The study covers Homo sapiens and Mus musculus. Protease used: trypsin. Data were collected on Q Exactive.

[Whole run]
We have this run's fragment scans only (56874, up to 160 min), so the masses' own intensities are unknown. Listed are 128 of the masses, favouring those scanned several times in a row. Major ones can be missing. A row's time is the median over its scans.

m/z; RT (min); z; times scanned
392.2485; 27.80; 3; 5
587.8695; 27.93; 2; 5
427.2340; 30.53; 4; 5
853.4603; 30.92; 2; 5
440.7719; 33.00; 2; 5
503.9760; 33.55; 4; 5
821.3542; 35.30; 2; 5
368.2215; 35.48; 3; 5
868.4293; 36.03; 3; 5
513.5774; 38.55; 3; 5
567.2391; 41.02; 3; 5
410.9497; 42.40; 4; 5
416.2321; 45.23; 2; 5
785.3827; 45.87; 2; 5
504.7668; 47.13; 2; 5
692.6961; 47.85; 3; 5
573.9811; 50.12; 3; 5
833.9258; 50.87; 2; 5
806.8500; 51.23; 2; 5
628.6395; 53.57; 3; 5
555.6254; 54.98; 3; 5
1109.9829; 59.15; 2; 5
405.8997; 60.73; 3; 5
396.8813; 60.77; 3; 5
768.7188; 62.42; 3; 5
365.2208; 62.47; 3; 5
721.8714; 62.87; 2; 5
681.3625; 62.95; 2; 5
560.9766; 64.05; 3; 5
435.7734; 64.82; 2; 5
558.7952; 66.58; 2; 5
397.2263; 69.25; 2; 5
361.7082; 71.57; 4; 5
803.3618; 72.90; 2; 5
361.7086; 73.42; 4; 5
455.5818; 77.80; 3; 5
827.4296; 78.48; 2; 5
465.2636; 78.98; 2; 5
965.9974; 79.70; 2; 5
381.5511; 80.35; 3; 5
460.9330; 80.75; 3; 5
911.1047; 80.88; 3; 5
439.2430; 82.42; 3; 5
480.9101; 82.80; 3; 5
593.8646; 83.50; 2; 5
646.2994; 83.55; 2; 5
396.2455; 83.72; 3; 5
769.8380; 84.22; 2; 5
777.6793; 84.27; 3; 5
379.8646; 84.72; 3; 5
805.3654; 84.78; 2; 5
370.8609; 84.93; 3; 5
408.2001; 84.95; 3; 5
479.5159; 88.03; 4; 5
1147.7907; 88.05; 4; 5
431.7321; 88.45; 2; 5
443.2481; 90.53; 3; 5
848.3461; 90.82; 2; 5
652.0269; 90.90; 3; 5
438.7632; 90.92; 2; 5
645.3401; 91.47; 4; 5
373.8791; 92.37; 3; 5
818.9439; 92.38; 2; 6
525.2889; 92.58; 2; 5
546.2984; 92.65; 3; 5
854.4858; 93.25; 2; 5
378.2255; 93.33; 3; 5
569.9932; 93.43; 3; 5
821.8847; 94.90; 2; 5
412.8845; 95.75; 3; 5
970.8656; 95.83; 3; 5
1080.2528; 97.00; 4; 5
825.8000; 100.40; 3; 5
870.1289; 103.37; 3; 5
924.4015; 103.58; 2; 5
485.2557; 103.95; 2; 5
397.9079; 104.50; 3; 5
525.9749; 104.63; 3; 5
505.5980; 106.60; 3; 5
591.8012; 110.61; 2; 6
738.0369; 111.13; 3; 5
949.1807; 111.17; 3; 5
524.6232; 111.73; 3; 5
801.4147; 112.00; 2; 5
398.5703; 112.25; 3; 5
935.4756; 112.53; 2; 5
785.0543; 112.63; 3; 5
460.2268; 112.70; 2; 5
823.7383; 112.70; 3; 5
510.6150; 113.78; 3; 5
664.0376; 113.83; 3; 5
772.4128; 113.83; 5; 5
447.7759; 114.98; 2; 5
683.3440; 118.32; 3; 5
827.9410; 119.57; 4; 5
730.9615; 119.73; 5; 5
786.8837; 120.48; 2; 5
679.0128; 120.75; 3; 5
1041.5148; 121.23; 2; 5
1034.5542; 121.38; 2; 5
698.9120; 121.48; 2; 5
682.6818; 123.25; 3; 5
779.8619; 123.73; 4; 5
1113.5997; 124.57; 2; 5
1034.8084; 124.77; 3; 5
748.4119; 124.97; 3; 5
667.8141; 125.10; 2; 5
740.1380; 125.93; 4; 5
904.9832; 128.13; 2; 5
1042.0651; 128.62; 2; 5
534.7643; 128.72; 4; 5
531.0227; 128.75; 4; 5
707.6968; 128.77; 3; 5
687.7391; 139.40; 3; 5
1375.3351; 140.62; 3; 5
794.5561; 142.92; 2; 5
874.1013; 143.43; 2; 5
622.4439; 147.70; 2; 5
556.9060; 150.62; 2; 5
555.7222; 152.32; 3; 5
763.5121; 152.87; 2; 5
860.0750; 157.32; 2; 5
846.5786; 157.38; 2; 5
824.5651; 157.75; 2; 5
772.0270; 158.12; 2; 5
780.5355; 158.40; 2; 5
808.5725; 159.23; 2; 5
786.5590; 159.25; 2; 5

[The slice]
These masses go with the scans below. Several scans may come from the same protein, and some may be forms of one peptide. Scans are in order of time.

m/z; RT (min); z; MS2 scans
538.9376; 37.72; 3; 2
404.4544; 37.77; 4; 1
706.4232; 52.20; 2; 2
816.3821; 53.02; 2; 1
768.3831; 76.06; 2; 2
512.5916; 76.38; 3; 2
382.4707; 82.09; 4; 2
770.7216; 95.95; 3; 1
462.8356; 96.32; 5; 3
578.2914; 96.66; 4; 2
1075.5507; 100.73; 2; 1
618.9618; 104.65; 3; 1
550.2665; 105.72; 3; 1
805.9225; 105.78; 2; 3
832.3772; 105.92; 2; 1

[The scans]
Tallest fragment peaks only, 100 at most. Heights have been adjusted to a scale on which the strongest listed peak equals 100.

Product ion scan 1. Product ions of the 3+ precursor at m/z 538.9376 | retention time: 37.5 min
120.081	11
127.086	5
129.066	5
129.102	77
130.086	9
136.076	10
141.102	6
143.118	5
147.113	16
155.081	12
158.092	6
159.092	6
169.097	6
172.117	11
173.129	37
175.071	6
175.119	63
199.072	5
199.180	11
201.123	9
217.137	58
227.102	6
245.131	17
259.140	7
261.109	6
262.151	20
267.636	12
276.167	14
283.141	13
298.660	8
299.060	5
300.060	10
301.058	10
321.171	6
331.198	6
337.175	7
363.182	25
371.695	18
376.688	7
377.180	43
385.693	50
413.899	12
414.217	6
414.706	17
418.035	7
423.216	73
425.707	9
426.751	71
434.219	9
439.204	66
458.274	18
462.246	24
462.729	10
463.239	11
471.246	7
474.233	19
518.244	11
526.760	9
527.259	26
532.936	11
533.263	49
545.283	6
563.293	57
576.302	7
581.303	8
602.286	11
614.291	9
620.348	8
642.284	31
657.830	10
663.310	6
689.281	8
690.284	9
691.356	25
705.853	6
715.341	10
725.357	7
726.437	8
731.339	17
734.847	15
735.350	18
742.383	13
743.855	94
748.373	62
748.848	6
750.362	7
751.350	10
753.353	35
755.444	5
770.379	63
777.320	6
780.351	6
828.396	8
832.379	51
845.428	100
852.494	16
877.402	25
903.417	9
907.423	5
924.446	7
First choice: KGDRSPEPGQTWTR (almost certain, 99%)
Source protein: Neuroblast differentiation-associated protein AHNAK (AHNAK, Q09666)
Fragment annotation:
845.428 y7
743.855 y13++
423.216 y7++
175.119 y1
770.379 b7
748.373 y6
563.293 y4
385.693 b7++
533.263 parent-NH3+++
377.180 b7-NH3++
753.353 b7-NH3
527.259 b5-NH3
691.356 y5
462.246 y3
735.350 y13-H2O++ M+1
414.706 y7-NH3++
731.339 y6-NH3
734.847 y13-H2O++
276.167 y2
283.141 b3-H2O
742.383 a7
155.081 int. PG
532.936 parent-H2O+++
518.244 b10-NH3++
657.830 y11++
462.729 b9++
715.341 y12++
434.219 b8++
526.760 b10++
425.707 b8-NH3++
828.396 y7-NH3
924.446 b9
259.140 y2-NH3
337.175 y5-H2O++
376.688 b7-H2O++
545.283 y4-H2O
158.092 y1-NH3
321.171 b6++
169.097 b2-NH3
159.092 W immonium
227.102 int. PE
127.086 int. PG-CO
907.423 b9-NH3

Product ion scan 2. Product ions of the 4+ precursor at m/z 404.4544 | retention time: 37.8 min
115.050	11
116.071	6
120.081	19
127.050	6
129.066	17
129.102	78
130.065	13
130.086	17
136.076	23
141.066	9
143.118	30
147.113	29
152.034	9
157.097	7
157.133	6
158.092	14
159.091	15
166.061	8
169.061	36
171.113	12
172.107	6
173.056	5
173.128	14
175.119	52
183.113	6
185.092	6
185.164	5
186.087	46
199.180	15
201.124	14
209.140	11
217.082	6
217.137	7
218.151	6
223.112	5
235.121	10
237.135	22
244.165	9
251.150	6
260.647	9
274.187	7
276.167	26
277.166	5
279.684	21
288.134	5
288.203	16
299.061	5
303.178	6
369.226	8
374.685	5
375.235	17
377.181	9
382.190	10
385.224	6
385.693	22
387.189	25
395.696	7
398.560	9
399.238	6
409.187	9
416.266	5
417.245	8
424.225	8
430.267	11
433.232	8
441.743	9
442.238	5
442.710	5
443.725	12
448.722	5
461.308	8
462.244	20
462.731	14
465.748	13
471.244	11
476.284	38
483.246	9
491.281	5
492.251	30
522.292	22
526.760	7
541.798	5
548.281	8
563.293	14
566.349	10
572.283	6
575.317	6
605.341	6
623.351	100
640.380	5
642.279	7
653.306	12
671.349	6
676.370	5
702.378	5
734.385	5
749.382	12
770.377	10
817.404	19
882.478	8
The same neutral mass as scan 1, in a different charge state and at about the same time. Recurring here: scan 1's b7, b7++, b9++, b10++, y1, y2, y3 and y4.
First choice: KGDRSPEPGQTWTR (almost certain, 99%)
Source protein: Neuroblast differentiation-associated protein AHNAK (AHNAK, Q09666)
Fragment annotation:
175.119 y1
276.167 y2
385.693 b7++
462.244 y3
159.091 W immonium
462.731 b9++
158.092 y1-NH3
563.293 y4
770.377 b7
377.181 b7-NH3++
526.760 b10++
223.112 y3-NH3++

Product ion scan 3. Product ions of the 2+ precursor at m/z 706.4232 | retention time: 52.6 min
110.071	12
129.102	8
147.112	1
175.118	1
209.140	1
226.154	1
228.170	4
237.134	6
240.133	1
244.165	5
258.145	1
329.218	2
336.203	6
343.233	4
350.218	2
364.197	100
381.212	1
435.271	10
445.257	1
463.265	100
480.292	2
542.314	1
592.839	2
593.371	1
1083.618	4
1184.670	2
First choice: VKTPEMIIQKPK (highly likely, 90%)
Source protein: Neuroblast differentiation-associated protein AHNAK (AHNAK, Q09666)
Fragment annotation:
129.102 y1-H2O
244.165 y2
1083.618 y9
228.170 b2
329.218 b3
1184.670 y10
592.839 y10++
147.112 y1
226.154 y2-H2O
542.314 y9++

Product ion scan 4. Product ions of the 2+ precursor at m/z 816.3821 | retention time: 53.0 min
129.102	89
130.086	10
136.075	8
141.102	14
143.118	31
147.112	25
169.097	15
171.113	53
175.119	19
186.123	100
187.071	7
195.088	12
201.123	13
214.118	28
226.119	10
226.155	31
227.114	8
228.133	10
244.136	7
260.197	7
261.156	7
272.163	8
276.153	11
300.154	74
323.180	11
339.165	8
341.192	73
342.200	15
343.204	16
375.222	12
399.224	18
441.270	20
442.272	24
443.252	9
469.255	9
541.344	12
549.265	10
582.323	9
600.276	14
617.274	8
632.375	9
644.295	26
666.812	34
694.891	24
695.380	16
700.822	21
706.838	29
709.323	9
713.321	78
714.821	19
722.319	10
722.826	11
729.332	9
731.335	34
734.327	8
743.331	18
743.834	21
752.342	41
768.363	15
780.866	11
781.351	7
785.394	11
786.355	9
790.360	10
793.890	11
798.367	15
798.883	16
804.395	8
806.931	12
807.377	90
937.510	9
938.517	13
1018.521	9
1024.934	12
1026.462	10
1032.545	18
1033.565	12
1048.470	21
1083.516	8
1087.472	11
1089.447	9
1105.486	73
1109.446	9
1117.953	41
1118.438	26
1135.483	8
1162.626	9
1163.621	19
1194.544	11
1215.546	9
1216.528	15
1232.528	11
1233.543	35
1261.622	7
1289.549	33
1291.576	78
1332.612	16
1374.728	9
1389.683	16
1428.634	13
First choice: AVEVQGPSLESGDHGK with a sodium ion in place of a proton (+21.982 Da) (unlocalised) (highly likely, 90%)
Source protein: Neuroblast differentiation-associated protein AHNAK (AHNAK, Q09666)
Fragment annotation:
186.123 y2-H2O
807.377 parent-H2O++
129.102 y1-H2O
1291.576 b13
300.154 b3
1105.486 y11
341.192 y3
171.113 b2
1233.543 y12
731.335 y14++
666.812 y13++
143.118 a2
147.112 y1
743.834 b15++ M+1
1048.470 y10
714.821 b14++
743.331 b15++
399.224 b4
1332.612 y13
1216.528 y12-NH3
600.276 y6
1428.634 b14
1087.472 y11-H2O
722.826 y14-H2O++ M+1
323.180 y3-H2O
780.866 y15++
722.319 y14-H2O++
130.086 y1-NH3
734.327 b15-H2O++
617.274 y12++
272.163 a3

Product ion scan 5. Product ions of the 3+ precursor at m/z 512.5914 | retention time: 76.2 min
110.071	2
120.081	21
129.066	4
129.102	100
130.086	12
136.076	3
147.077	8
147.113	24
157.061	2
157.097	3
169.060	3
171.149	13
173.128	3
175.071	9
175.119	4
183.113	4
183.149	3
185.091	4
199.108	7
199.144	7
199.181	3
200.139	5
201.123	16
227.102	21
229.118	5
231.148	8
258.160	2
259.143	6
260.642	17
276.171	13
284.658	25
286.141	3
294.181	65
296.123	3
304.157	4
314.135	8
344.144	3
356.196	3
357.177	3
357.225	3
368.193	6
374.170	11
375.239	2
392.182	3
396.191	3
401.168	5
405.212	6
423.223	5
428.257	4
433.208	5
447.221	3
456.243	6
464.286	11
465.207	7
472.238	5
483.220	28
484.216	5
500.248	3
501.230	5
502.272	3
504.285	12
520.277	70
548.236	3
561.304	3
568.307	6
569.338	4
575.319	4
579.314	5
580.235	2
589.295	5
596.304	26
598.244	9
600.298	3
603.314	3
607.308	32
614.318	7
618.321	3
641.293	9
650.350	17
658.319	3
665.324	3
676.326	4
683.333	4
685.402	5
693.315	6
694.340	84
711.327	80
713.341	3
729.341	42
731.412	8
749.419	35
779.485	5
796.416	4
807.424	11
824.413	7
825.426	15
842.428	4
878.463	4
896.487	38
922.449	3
First choice: EGAKDIDISSPEFK (almost certain, 99%)
Source protein: Neuroblast differentiation-associated protein AHNAK (AHNAK, Q09666)
Fragment annotation:
129.102 y1-H2O
694.340 y6
711.327 b7-H2O
520.277 y4
294.181 y2
729.341 b7
607.308 y5
483.220 b5-H2O
596.304 b6-H2O
147.113 y1
227.102 int. PE
120.081 F immonium
260.642 y4++
201.123 int. IS
130.086 y1-NH3
374.170 int. PEF
807.424 y7
175.071 int. SS
147.077 int. SS-CO
314.135 int. SPE
199.108 int. PE-CO
824.413 b8-H2O
614.318 b6
405.212 y3-H2O
368.193 b4-H2O
200.139 int. AK
423.223 y3
472.238 int. KDID
401.168 int. SSPE
589.295 y5-H2O
229.118 int. DI
501.230 b5
842.428 b8
676.326 y6-H2O
304.157 y5++
129.066 int. GA
183.113 int. IS-H2O
185.091 b4-NH3++
344.144 int. DID
296.123 int. SPE-H2O
922.449 y8
173.128 int. IS-CO
169.060 b2-H2O
157.061 int. SS-H2O
Another precursor seems to contribute: KFVADGIFK/2 at m/z 512.80, with b2 276.171, b3 375.239, y4 464.286, b5 561.304, y5 579.314, b6 618.321, y6 650.350, b7 731.412, y7 749.419, y8 896.487

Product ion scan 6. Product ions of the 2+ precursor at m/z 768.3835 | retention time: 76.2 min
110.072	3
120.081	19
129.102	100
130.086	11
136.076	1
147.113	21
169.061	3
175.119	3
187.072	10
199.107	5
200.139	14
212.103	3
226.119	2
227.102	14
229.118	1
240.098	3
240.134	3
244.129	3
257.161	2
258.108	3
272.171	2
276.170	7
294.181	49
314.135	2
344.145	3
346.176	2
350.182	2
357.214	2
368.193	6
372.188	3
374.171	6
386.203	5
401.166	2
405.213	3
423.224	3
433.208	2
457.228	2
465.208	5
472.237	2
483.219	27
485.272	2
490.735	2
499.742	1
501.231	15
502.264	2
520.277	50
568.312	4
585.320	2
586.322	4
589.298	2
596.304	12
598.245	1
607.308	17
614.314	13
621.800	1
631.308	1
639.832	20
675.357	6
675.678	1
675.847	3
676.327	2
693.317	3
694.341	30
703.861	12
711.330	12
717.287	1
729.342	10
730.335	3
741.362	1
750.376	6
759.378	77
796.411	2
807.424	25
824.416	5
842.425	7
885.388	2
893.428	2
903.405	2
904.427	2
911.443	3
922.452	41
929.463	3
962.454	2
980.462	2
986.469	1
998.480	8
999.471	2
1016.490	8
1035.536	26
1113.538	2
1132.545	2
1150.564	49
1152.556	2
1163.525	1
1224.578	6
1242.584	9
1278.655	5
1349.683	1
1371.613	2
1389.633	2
The same neutral mass as scan 5, at another charge and at about the same time. Shared peaks include scan 5's y1, y2, y3, y4, y5, y6, y7 and y8.
First choice: EGAKDIDISSPEFK (almost certain, 99%)
Source protein: Neuroblast differentiation-associated protein AHNAK (AHNAK, Q09666)
Fragment annotation:
129.102 y1-H2O
759.378 parent-H2O++
520.277 y4
1150.564 y10
294.181 y2
922.452 y8
694.341 y6
483.219 b5-H2O
1035.536 y9
807.424 y7
147.113 y1
639.832 y11++
120.081 F immonium
607.308 y5
501.231 b5
227.102 int. PE
200.139 int. AK
614.314 b6
711.330 b7-H2O
596.304 b6-H2O
703.861 y13++
130.086 y1-NH3
729.342 b7
187.072 b2
1242.584 b12
1016.490 b10
998.480 b10-H2O
276.170 y2-H2O
842.425 b8
368.193 b4-H2O
374.171 int. PEF
675.357 y12++
1224.578 b12-H2O
1278.655 y11
824.416 b8-H2O
199.107 int. PE-CO
386.203 b4
586.322 a6
258.108 b3
929.463 b9
911.443 b9-H2O
372.188 int. GAKD
405.213 y3-H2O
244.129 int. KD
423.224 y3
344.145 int. DID
169.061 b2-H2O
240.098 b3-H2O
999.471 b10-NH3
314.135 int. SPE
457.228 int. DIDI
472.237 int. KDID
401.166 int. SSPE
502.264 y4-H2O
1132.545 y10-H2O
589.298 y5-H2O
676.327 y6-H2O
357.214 int. KDI
257.161 int. GAK
1113.538 b11
621.800 b12++
499.742 b10-H2O++
1349.683 y12
229.118 int. DI

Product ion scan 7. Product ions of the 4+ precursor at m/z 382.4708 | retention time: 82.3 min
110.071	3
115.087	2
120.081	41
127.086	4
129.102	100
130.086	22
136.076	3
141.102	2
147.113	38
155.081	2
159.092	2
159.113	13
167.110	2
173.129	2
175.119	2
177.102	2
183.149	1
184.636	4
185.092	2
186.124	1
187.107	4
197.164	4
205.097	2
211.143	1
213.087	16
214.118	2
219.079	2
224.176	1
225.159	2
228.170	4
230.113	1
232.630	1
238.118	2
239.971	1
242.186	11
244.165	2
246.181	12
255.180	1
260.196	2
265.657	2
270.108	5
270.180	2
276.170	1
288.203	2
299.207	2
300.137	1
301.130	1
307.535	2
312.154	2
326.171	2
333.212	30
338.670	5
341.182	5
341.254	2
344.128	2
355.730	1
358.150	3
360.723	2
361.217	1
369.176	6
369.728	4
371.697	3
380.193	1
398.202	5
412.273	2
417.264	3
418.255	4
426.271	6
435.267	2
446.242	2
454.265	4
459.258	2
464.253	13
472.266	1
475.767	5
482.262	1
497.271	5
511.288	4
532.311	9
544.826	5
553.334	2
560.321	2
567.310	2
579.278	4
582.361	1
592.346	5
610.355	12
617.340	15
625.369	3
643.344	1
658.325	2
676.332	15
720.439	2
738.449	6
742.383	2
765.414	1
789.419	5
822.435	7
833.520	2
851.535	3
First choice: LKGPDVKLPDMSVK (almost certain, 99%)
Source protein: Neuroblast differentiation-associated protein AHNAK (AHNAK, Q09666)
Fragment annotation:
129.102 y1-H2O
147.113 y1
333.212 y3
130.086 y1-NH3
213.087 int. PD
676.332 y6
464.253 y4
159.113 int. SV-CO
246.181 y2
610.355 b6
242.186 b2
532.311 b10++
426.271 b8++
738.449 b7
369.176 int. GPDV
338.670 y6++
592.346 b6-H2O
789.419 y7
270.108 int. GPD
398.202 int. KGPD
579.278 y5
127.086 int. GP-CO
187.107 int. SV
511.288 b5
454.265 int. KLPD
369.728 b7++
228.170 y2-H2O
417.264 b8-H2O++
851.535 b8
553.334 int. PDVKL
141.102 b3-H2O++
225.159 b2-NH3
326.171 int. LPD
658.325 y6-H2O
299.207 b3
360.723 b7-H2O++
446.242 y4-H2O
459.258 y8++
833.520 b8-H2O
720.439 b7-H2O
155.081 int. GP
167.110 y3++
219.079 int. MS
185.092 int. PD-CO
344.128 int. PDM
312.154 int. PDV
341.254 int. VKL
232.630 y4++
643.344 y12++
582.361 a6
186.124 int. KG
183.149 int. LP-CO
211.143 int. LP
361.217 b7-NH3++
224.176 b2-H2O

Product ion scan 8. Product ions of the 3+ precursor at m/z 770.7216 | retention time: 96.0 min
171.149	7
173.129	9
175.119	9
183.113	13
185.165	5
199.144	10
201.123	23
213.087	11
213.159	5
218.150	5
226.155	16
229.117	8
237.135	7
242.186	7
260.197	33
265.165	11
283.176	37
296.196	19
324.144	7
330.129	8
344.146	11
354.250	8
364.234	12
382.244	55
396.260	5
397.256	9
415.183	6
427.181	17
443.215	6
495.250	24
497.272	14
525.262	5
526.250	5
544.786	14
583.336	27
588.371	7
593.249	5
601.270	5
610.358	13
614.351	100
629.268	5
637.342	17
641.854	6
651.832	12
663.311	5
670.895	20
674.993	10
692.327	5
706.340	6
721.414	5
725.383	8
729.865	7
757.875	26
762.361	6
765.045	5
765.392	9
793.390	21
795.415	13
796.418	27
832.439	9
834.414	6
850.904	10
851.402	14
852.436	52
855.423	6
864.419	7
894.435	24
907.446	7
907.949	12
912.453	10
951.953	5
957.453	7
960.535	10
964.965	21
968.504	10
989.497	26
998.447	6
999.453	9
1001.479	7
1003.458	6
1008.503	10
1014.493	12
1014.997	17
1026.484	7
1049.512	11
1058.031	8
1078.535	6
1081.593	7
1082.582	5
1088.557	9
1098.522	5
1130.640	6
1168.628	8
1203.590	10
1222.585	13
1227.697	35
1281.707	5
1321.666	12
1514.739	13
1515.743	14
First choice: GPKVDIDAPDVDVHGPDWHLK (almost certain, 99%)
Source protein: Neuroblast differentiation-associated protein AHNAK (AHNAK, Q09666)
Fragment annotation:
382.244 b4
852.436 y7
283.176 b3
260.197 y2
796.418 b8
583.336 y4
989.497 y8
757.875 y13++
495.250 y8++
201.123 int. DI-CO
793.390 y14++
964.965 y17++
1014.997 y18++ M+1
427.181 int. PDVD
226.155 int. PK
544.786 y9++
1515.743 b15
851.402 y15++ M+1
497.272 b5
1222.585 b12
610.358 b6
183.113 b4-NH3++
795.415 y6
1514.739 y13
1321.666 b13
651.832 y11++
364.234 b4-H2O
1014.493 y18++
907.949 y16++ M+1
265.165 b3-H2O
213.087 int. PD
344.146 int. DID
1008.503 b10
850.904 y15++
1203.590 y10
397.256 y3
1088.557 y9
725.383 b7
330.129 int. DVD
229.117 int. DI
354.250 a4
907.446 y16++
242.186 y2-H2O
237.135 int. VH
729.865 b14++
864.419 b17++
957.453 b18++
324.144 int. WH
1078.535 y19++
443.215 int. VDID
415.183 int. DIDA
765.045 parent-NH3+++
526.250 int. PDVDV
663.311 int. PDVDVH

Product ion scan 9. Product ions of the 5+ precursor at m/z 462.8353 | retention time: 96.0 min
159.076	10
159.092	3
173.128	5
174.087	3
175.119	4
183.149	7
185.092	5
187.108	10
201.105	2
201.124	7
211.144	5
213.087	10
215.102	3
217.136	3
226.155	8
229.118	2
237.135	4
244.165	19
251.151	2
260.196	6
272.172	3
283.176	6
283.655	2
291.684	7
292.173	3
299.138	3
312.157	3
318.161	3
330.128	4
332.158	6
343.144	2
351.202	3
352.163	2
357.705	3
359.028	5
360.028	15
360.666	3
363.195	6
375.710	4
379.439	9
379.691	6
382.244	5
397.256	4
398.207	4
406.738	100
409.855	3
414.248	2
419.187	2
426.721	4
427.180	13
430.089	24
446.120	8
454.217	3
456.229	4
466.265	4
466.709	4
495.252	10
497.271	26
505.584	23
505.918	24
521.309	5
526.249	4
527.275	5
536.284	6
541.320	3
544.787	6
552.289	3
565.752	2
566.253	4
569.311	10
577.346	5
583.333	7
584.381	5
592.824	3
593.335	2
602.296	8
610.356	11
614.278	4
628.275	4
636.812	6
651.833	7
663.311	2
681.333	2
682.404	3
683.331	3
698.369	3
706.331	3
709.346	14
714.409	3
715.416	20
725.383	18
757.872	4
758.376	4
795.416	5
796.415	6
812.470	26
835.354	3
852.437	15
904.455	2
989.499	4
The same neutral mass as scan 8, in a different charge state and at about the same time. Recurring here: scan 8's y4, y6, y7, y8, y8++, y9++, y11++ and y13++.
First choice: GPKVDIDAPDVDVHGPDWHLK (almost certain, 99%)
Source protein: Neuroblast differentiation-associated protein AHNAK (AHNAK, Q09666)
Fragment annotation:
497.271 b5
505.918 b15+++
505.584 y13+++
725.383 b7
852.437 y7
709.346 y12++
427.180 int. PDVD
610.356 b6
495.252 y8++
602.296 y10++
583.333 y4
651.833 y11++
363.195 b7++
260.196 y2
283.176 b3
796.415 b8
544.787 y9++
382.244 b4
795.416 y6
758.376 b15++
398.207 y6++
526.249 int. PDVDV
426.721 y7++
989.499 y8
397.256 y3
330.128 int. DVD
757.872 y13++
292.173 y4++
312.157 int. PDV
159.092 W immonium
352.163 int. DVH
593.335 b6-NH3
681.333 y5-NH3
663.311 int. PDVDVH
283.655 y4-NH3++

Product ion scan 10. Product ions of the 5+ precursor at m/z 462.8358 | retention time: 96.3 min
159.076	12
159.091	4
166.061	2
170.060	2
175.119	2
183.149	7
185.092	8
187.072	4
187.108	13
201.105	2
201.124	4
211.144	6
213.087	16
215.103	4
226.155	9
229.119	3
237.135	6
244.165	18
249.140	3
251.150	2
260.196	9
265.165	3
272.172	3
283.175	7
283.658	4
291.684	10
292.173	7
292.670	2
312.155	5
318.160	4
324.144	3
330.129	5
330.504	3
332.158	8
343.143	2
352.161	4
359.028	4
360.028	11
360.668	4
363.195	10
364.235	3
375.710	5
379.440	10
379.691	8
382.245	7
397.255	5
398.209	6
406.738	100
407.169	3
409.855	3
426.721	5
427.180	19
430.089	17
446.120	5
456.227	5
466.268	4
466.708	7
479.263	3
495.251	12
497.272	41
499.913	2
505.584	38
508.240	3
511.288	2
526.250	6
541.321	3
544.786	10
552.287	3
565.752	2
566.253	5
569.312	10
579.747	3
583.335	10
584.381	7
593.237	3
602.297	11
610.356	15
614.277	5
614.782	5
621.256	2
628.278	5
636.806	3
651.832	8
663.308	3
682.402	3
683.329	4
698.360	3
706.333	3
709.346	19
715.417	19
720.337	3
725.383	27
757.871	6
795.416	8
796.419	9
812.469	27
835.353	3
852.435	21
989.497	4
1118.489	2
Same neutral mass as scan 8, at another charge and at about the same time. Recurring here: scan 8's y4, y6, y7, y8, y8++, y9++, y11++ and y13++.
First choice: GPKVDIDAPDVDVHGPDWHLK (almost certain, 99%)
Source protein: Neuroblast differentiation-associated protein AHNAK (AHNAK, Q09666)
Fragment annotation:
497.272 b5
505.584 y13+++
725.383 b7
852.435 y7
709.346 y12++
427.180 int. PDVD
610.356 b6
495.251 y8++
602.297 y10++
544.786 y9++
363.195 b7++
583.335 y4
260.196 y2
796.419 b8
651.832 y11++
795.416 y6
283.175 b3
382.245 b4
292.173 y4++
757.871 y13++
398.209 y6++
526.250 int. PDVDV
330.129 int. DVD
397.255 y3
426.721 y7++
312.155 int. PDV
989.497 y8
283.658 y4-NH3++
159.091 W immonium
352.161 int. DVH
249.140 b5++
407.169 int. HGPD
698.360 y5
663.308 int. PDVDVH
479.263 b5-H2O
330.504 y8+++
265.165 b3-H2O
364.235 b4-H2O

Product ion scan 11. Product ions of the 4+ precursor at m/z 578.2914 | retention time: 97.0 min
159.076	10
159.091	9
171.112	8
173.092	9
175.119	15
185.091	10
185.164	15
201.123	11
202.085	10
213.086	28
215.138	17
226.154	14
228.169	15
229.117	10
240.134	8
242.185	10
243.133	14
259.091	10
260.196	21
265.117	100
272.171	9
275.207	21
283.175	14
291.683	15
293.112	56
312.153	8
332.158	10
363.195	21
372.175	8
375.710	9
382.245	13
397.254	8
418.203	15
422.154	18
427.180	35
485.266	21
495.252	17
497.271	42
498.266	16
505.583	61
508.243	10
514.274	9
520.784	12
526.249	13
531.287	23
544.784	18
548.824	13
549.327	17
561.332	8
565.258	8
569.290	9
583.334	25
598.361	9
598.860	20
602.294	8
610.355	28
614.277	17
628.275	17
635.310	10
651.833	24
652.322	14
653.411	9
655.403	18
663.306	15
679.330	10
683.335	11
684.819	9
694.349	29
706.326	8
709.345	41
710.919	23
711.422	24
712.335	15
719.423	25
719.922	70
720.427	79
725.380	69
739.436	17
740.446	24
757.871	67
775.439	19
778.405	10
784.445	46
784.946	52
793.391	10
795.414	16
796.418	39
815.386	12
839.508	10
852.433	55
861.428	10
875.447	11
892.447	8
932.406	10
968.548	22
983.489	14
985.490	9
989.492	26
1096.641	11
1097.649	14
The same neutral mass as scan 9, at another charge. Recurring here: scan 9's y8, y8++, y9++, y10++, y11++, y12++, y13++ and y13+++.
First choice: GPKVDIDAPDVDVHGPDWHLK (almost certain, 99%)
Source protein: Neuroblast differentiation-associated protein AHNAK (AHNAK, Q09666)
Fragment annotation:
725.380 b7
757.871 y13++
505.583 y13+++
852.433 y7
497.271 b5
709.345 y12++
796.418 b8
427.180 int. PDVD
610.355 b6
989.492 y8
583.334 y4
651.833 y11++
363.195 b7++
260.196 y2
544.784 y9++
495.252 y8++
795.414 y6
663.306 int. PDVDVH
418.203 y7-NH3++
652.322 b13-H2O++
283.175 b3
526.249 int. PDVDV
382.245 b4
793.391 y14++
242.185 y2-H2O
778.405 b8-H2O
159.091 W immonium
602.294 y10++
240.134 b5-H2O++
312.153 int. PDV
397.254 y3

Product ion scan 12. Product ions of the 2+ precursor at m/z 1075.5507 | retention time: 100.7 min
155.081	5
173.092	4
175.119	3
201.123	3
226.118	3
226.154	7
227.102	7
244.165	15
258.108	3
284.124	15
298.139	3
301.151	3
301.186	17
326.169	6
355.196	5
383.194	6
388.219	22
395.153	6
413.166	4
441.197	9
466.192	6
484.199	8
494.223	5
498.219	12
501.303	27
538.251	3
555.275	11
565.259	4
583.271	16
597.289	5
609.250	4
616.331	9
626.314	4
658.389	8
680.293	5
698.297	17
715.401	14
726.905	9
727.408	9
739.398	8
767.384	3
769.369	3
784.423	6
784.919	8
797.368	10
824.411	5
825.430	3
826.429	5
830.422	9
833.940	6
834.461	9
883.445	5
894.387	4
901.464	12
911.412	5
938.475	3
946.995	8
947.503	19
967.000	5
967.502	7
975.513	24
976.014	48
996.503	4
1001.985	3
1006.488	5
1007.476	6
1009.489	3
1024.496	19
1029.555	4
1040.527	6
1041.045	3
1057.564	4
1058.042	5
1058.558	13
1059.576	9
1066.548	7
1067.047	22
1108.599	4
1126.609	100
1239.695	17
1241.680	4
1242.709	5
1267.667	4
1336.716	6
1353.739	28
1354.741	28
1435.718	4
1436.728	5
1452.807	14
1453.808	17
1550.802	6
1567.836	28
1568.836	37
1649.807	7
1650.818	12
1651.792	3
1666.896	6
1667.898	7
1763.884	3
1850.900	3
First choice: AEGPEVDVNLPKADVDISGPK (almost certain, 99%)
Source protein: Neuroblast differentiation-associated protein AHNAK (AHNAK, Q09666)
Fragment annotation:
1126.609 y11
976.014 y19++ M+1
1568.836 y15 M+1
1354.741 y13 M+1
1353.739 y13
1567.836 y15
501.303 y5
975.513 y19++
1067.047 parent-NH3++
388.219 y4
1024.496 b10
698.297 b7
1239.695 y12
301.186 y3
1453.808 y14 M+1
583.271 b6
284.124 int. EGP
244.165 y2
715.401 y7
1452.807 y14
901.464 y9
1650.818 b16 M+1
555.275 a6
797.368 b8
441.197 int. PEVD
616.331 y6
830.422 y8
727.408 y14++ M+1
726.905 y14++
946.995 y18++
784.919 y15++ M+1
484.199 b5
226.154 y2-H2O
1667.898 y16 M+1
227.102 int. PE
967.502 y19-NH3++ M+1
1649.807 b16
1066.548 parent-H2O++
1336.716 y13-NH3
326.169 int. PEV
1007.476 b10-NH3
383.194 int. GPEV
784.423 y15++
1550.802 y15-NH3
466.192 b5-H2O
1666.896 y16
1436.728 b14 M+1
883.445 y9-H2O
1006.488 b10-H2O
911.412 b9
680.293 b7-H2O
355.196 int. ISGP
967.000 y19-NH3++
155.081 int. GP
173.092 a2
1435.718 b14
626.314 int. PKADVD
1108.599 y11-H2O
565.259 b6-H2O
996.503 a10
894.387 b9-NH3
1029.555 y10
413.166 int. EGPE
201.123 int. IS
258.108 b3
769.369 a8

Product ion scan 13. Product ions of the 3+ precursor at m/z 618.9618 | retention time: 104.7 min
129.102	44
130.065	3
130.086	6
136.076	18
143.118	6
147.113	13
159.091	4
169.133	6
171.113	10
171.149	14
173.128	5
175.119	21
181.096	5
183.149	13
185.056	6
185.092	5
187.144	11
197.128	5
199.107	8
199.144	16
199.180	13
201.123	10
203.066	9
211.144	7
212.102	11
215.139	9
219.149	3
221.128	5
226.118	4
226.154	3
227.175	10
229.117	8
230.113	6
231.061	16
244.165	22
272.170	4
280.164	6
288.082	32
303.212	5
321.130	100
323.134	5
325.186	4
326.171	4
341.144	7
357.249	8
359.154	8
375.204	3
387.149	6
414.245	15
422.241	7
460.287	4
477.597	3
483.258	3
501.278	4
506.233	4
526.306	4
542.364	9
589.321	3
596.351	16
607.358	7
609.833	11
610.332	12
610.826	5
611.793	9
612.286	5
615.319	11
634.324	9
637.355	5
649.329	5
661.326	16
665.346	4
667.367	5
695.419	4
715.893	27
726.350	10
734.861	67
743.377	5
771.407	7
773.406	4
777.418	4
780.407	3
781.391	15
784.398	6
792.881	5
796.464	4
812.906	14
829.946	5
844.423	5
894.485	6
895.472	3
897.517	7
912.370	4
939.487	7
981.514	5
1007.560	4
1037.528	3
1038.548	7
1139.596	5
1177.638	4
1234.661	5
First choice: DDGVFVQEVTQNSPAAR + a sodium ion in place of a proton (+21.982 Da) (site open) (highly likely, 90%)
Source protein: Neuroblast differentiation-associated protein AHNAK (AHNAK, Q09666)
Fragment annotation:
734.861 y13++
288.082 b3
175.119 y1
231.061 b2
661.326 y12++
414.245 y4
812.906 y15++
615.319 y6
726.350 y7-NH3
203.066 a2
611.793 y11++
359.154 a4
784.398 y14++
387.149 b4
844.423 y8
743.377 y7
501.278 y5
912.370 b8
375.204 int. FVQ

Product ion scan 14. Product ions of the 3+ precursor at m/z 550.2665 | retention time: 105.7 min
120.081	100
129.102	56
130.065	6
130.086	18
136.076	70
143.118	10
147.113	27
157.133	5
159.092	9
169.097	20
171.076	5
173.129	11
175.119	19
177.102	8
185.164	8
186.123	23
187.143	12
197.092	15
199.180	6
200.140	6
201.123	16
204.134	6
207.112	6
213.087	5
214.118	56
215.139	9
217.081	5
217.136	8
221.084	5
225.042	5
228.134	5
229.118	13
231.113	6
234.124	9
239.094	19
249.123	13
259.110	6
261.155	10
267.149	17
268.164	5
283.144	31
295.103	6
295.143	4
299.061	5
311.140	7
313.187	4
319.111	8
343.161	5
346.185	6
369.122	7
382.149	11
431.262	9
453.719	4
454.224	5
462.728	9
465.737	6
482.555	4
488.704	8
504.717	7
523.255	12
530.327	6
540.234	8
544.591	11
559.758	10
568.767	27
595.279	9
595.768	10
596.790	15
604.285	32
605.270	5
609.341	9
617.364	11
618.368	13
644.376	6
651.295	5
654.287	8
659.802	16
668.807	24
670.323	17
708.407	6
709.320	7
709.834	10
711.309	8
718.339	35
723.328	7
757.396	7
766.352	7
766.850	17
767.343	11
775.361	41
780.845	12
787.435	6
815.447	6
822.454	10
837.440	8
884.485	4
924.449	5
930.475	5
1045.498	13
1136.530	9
First choice: none found

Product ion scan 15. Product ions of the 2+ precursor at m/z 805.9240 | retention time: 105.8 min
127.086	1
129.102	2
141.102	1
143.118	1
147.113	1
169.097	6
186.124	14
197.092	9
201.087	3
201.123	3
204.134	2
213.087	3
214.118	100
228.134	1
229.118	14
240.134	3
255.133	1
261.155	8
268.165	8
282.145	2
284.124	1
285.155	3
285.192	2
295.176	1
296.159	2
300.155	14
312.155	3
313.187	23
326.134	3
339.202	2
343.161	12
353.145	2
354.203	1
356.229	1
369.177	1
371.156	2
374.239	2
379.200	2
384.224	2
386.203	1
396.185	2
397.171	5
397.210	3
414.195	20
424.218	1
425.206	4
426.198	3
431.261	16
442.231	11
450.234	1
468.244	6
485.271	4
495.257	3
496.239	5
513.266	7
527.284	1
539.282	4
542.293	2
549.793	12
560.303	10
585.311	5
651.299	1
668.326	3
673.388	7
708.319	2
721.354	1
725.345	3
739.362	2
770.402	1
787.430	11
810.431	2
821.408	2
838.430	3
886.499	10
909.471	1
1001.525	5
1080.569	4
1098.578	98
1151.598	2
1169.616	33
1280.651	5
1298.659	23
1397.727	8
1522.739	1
First choice: VNVEAPDVNLEGLGGK (almost certain, 98%)
Source protein: Neuroblast differentiation-associated protein AHNAK (AHNAK, Q09666)
Fragment annotation:
214.118 b2
1098.578 y11
1169.616 y12
313.187 b3
1298.659 y13
414.195 int. NVEA
431.261 y5
186.124 a2
229.118 int. VE
300.155 int. VEA
549.793 y11++
343.161 int. NVE
442.231 b4
787.430 y8
560.303 y6
886.499 y9
197.092 b2-NH3
261.155 y3
1397.727 y14
513.266 b5
673.388 y7
169.097 int. AP
1001.525 y10
585.311 y12++
1280.651 y13-H2O
496.239 b5-NH3
485.271 a5
425.206 b4-NH3
1080.569 y11-H2O
539.282 int. PDVNL
285.155 int. GLGG
426.198 int. PDVN
397.210 int. VEAP
201.123 int. VE-CO
668.326 int. PDVNLE
495.257 b5-H2O
213.087 int. PD
725.345 b7
201.087 int. EA
312.155 int. PDV
374.239 y4
285.192 a3
296.159 b3-NH3
204.134 y2
129.102 y1-H2O
282.145 int. VEA-H2O
1151.598 y12-H2O
542.293 y6-H2O
708.319 b7-NH3
356.229 y4-H2O
141.102 int. AP-CO
147.113 y1
228.134 int. NL
424.218 b4-H2O
284.124 int. APD
770.402 y8-NH3
295.176 b3-H2O

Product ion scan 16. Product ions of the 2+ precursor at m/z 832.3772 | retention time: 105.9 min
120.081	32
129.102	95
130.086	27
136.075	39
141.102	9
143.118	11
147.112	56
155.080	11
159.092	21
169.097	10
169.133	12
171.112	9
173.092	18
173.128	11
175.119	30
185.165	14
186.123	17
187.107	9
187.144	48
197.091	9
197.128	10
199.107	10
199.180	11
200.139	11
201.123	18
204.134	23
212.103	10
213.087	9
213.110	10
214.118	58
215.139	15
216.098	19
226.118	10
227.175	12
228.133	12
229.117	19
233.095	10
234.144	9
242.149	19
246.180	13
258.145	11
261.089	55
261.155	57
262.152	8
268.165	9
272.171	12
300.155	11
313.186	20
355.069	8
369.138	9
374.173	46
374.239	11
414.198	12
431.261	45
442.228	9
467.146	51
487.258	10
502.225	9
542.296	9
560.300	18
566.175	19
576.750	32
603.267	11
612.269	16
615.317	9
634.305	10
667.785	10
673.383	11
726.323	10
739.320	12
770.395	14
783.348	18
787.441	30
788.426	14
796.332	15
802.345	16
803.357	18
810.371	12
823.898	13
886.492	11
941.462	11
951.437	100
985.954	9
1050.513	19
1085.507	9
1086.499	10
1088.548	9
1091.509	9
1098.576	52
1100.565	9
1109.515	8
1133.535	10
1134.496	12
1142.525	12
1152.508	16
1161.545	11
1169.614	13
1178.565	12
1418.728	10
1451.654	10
Relative to scan 15, this peptide measures about 52.91 Da heavier. Shared peaks include scan 15's y3, y4, y5, y6, y7, y9, y11 and y12. Shifted by that mass: that scan's b5 to 566.175.
First choice: VNVEAPDVNLEGLGGK and an iron(III) ion in place of three protons (+52.911 Da), position not fixed by the fragments (highly likely, 90%)
Source protein: Neuroblast differentiation-associated protein AHNAK (AHNAK, Q09666)
Fragment annotation:
129.102 y1-H2O
214.118 b2
261.155 y3
147.112 y1
1098.576 y11
431.261 y5
130.086 y1-NH3
204.134 y2
313.186 b3
566.175 b5
560.300 y6
186.123 a2
770.395 y8-NH3
1169.614 y12
228.133 int. GLG
414.198 int. NLEG
886.492 y9
300.155 int. LEG
374.239 y4
673.383 y7
442.228 int. DVNL
542.296 y6-H2O
197.091 b2-NH3
187.107 y2-NH3

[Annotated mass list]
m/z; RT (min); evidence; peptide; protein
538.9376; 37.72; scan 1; KGDRSPEPGQTWTR; AHNAK
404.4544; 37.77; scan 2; KGDRSPEPGQTWTR; AHNAK
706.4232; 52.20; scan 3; VKTPEMIIQKPK; AHNAK
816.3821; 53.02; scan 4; AVEVQGPSLESGDHGK + a sodium ion in place of a proton (+21.982 Da) (site open); AHNAK
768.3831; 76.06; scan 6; EGAKDIDISSPEFK; AHNAK
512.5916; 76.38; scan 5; EGAKDIDISSPEFK; AHNAK
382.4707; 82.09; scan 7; LKGPDVKLPDMSVK; AHNAK
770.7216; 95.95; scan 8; GPKVDIDAPDVDVHGPDWHLK; AHNAK
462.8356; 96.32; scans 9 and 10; GPKVDIDAPDVDVHGPDWHLK; AHNAK
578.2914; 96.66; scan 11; GPKVDIDAPDVDVHGPDWHLK; AHNAK
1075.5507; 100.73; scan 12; AEGPEVDVNLPKADVDISGPK; AHNAK
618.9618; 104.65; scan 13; DDGVFVQEVTQNSPAAR + a sodium ion in place of a proton (+21.982 Da) (site open); AHNAK
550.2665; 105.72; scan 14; no label; -
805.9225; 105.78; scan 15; VNVEAPDVNLEGLGGK; AHNAK
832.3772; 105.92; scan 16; VNVEAPDVNLEGLGGK plus an iron(III) ion in place of three protons (+52.911 Da), site not determined; AHNAK

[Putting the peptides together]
- Scans 1, 2, 3, 4, 5, 6, 7, 8, 9, 10, 11, 12, 13, 15 and 16: 9 peptides of Neuroblast differentiation-associated protein AHNAK (AHNAK, Q09666). These scans cover residues 29-45, 89-102, 168-181, 288-303, 488-499, 664-693, 728-748 and 764-784 of its 5890 residues.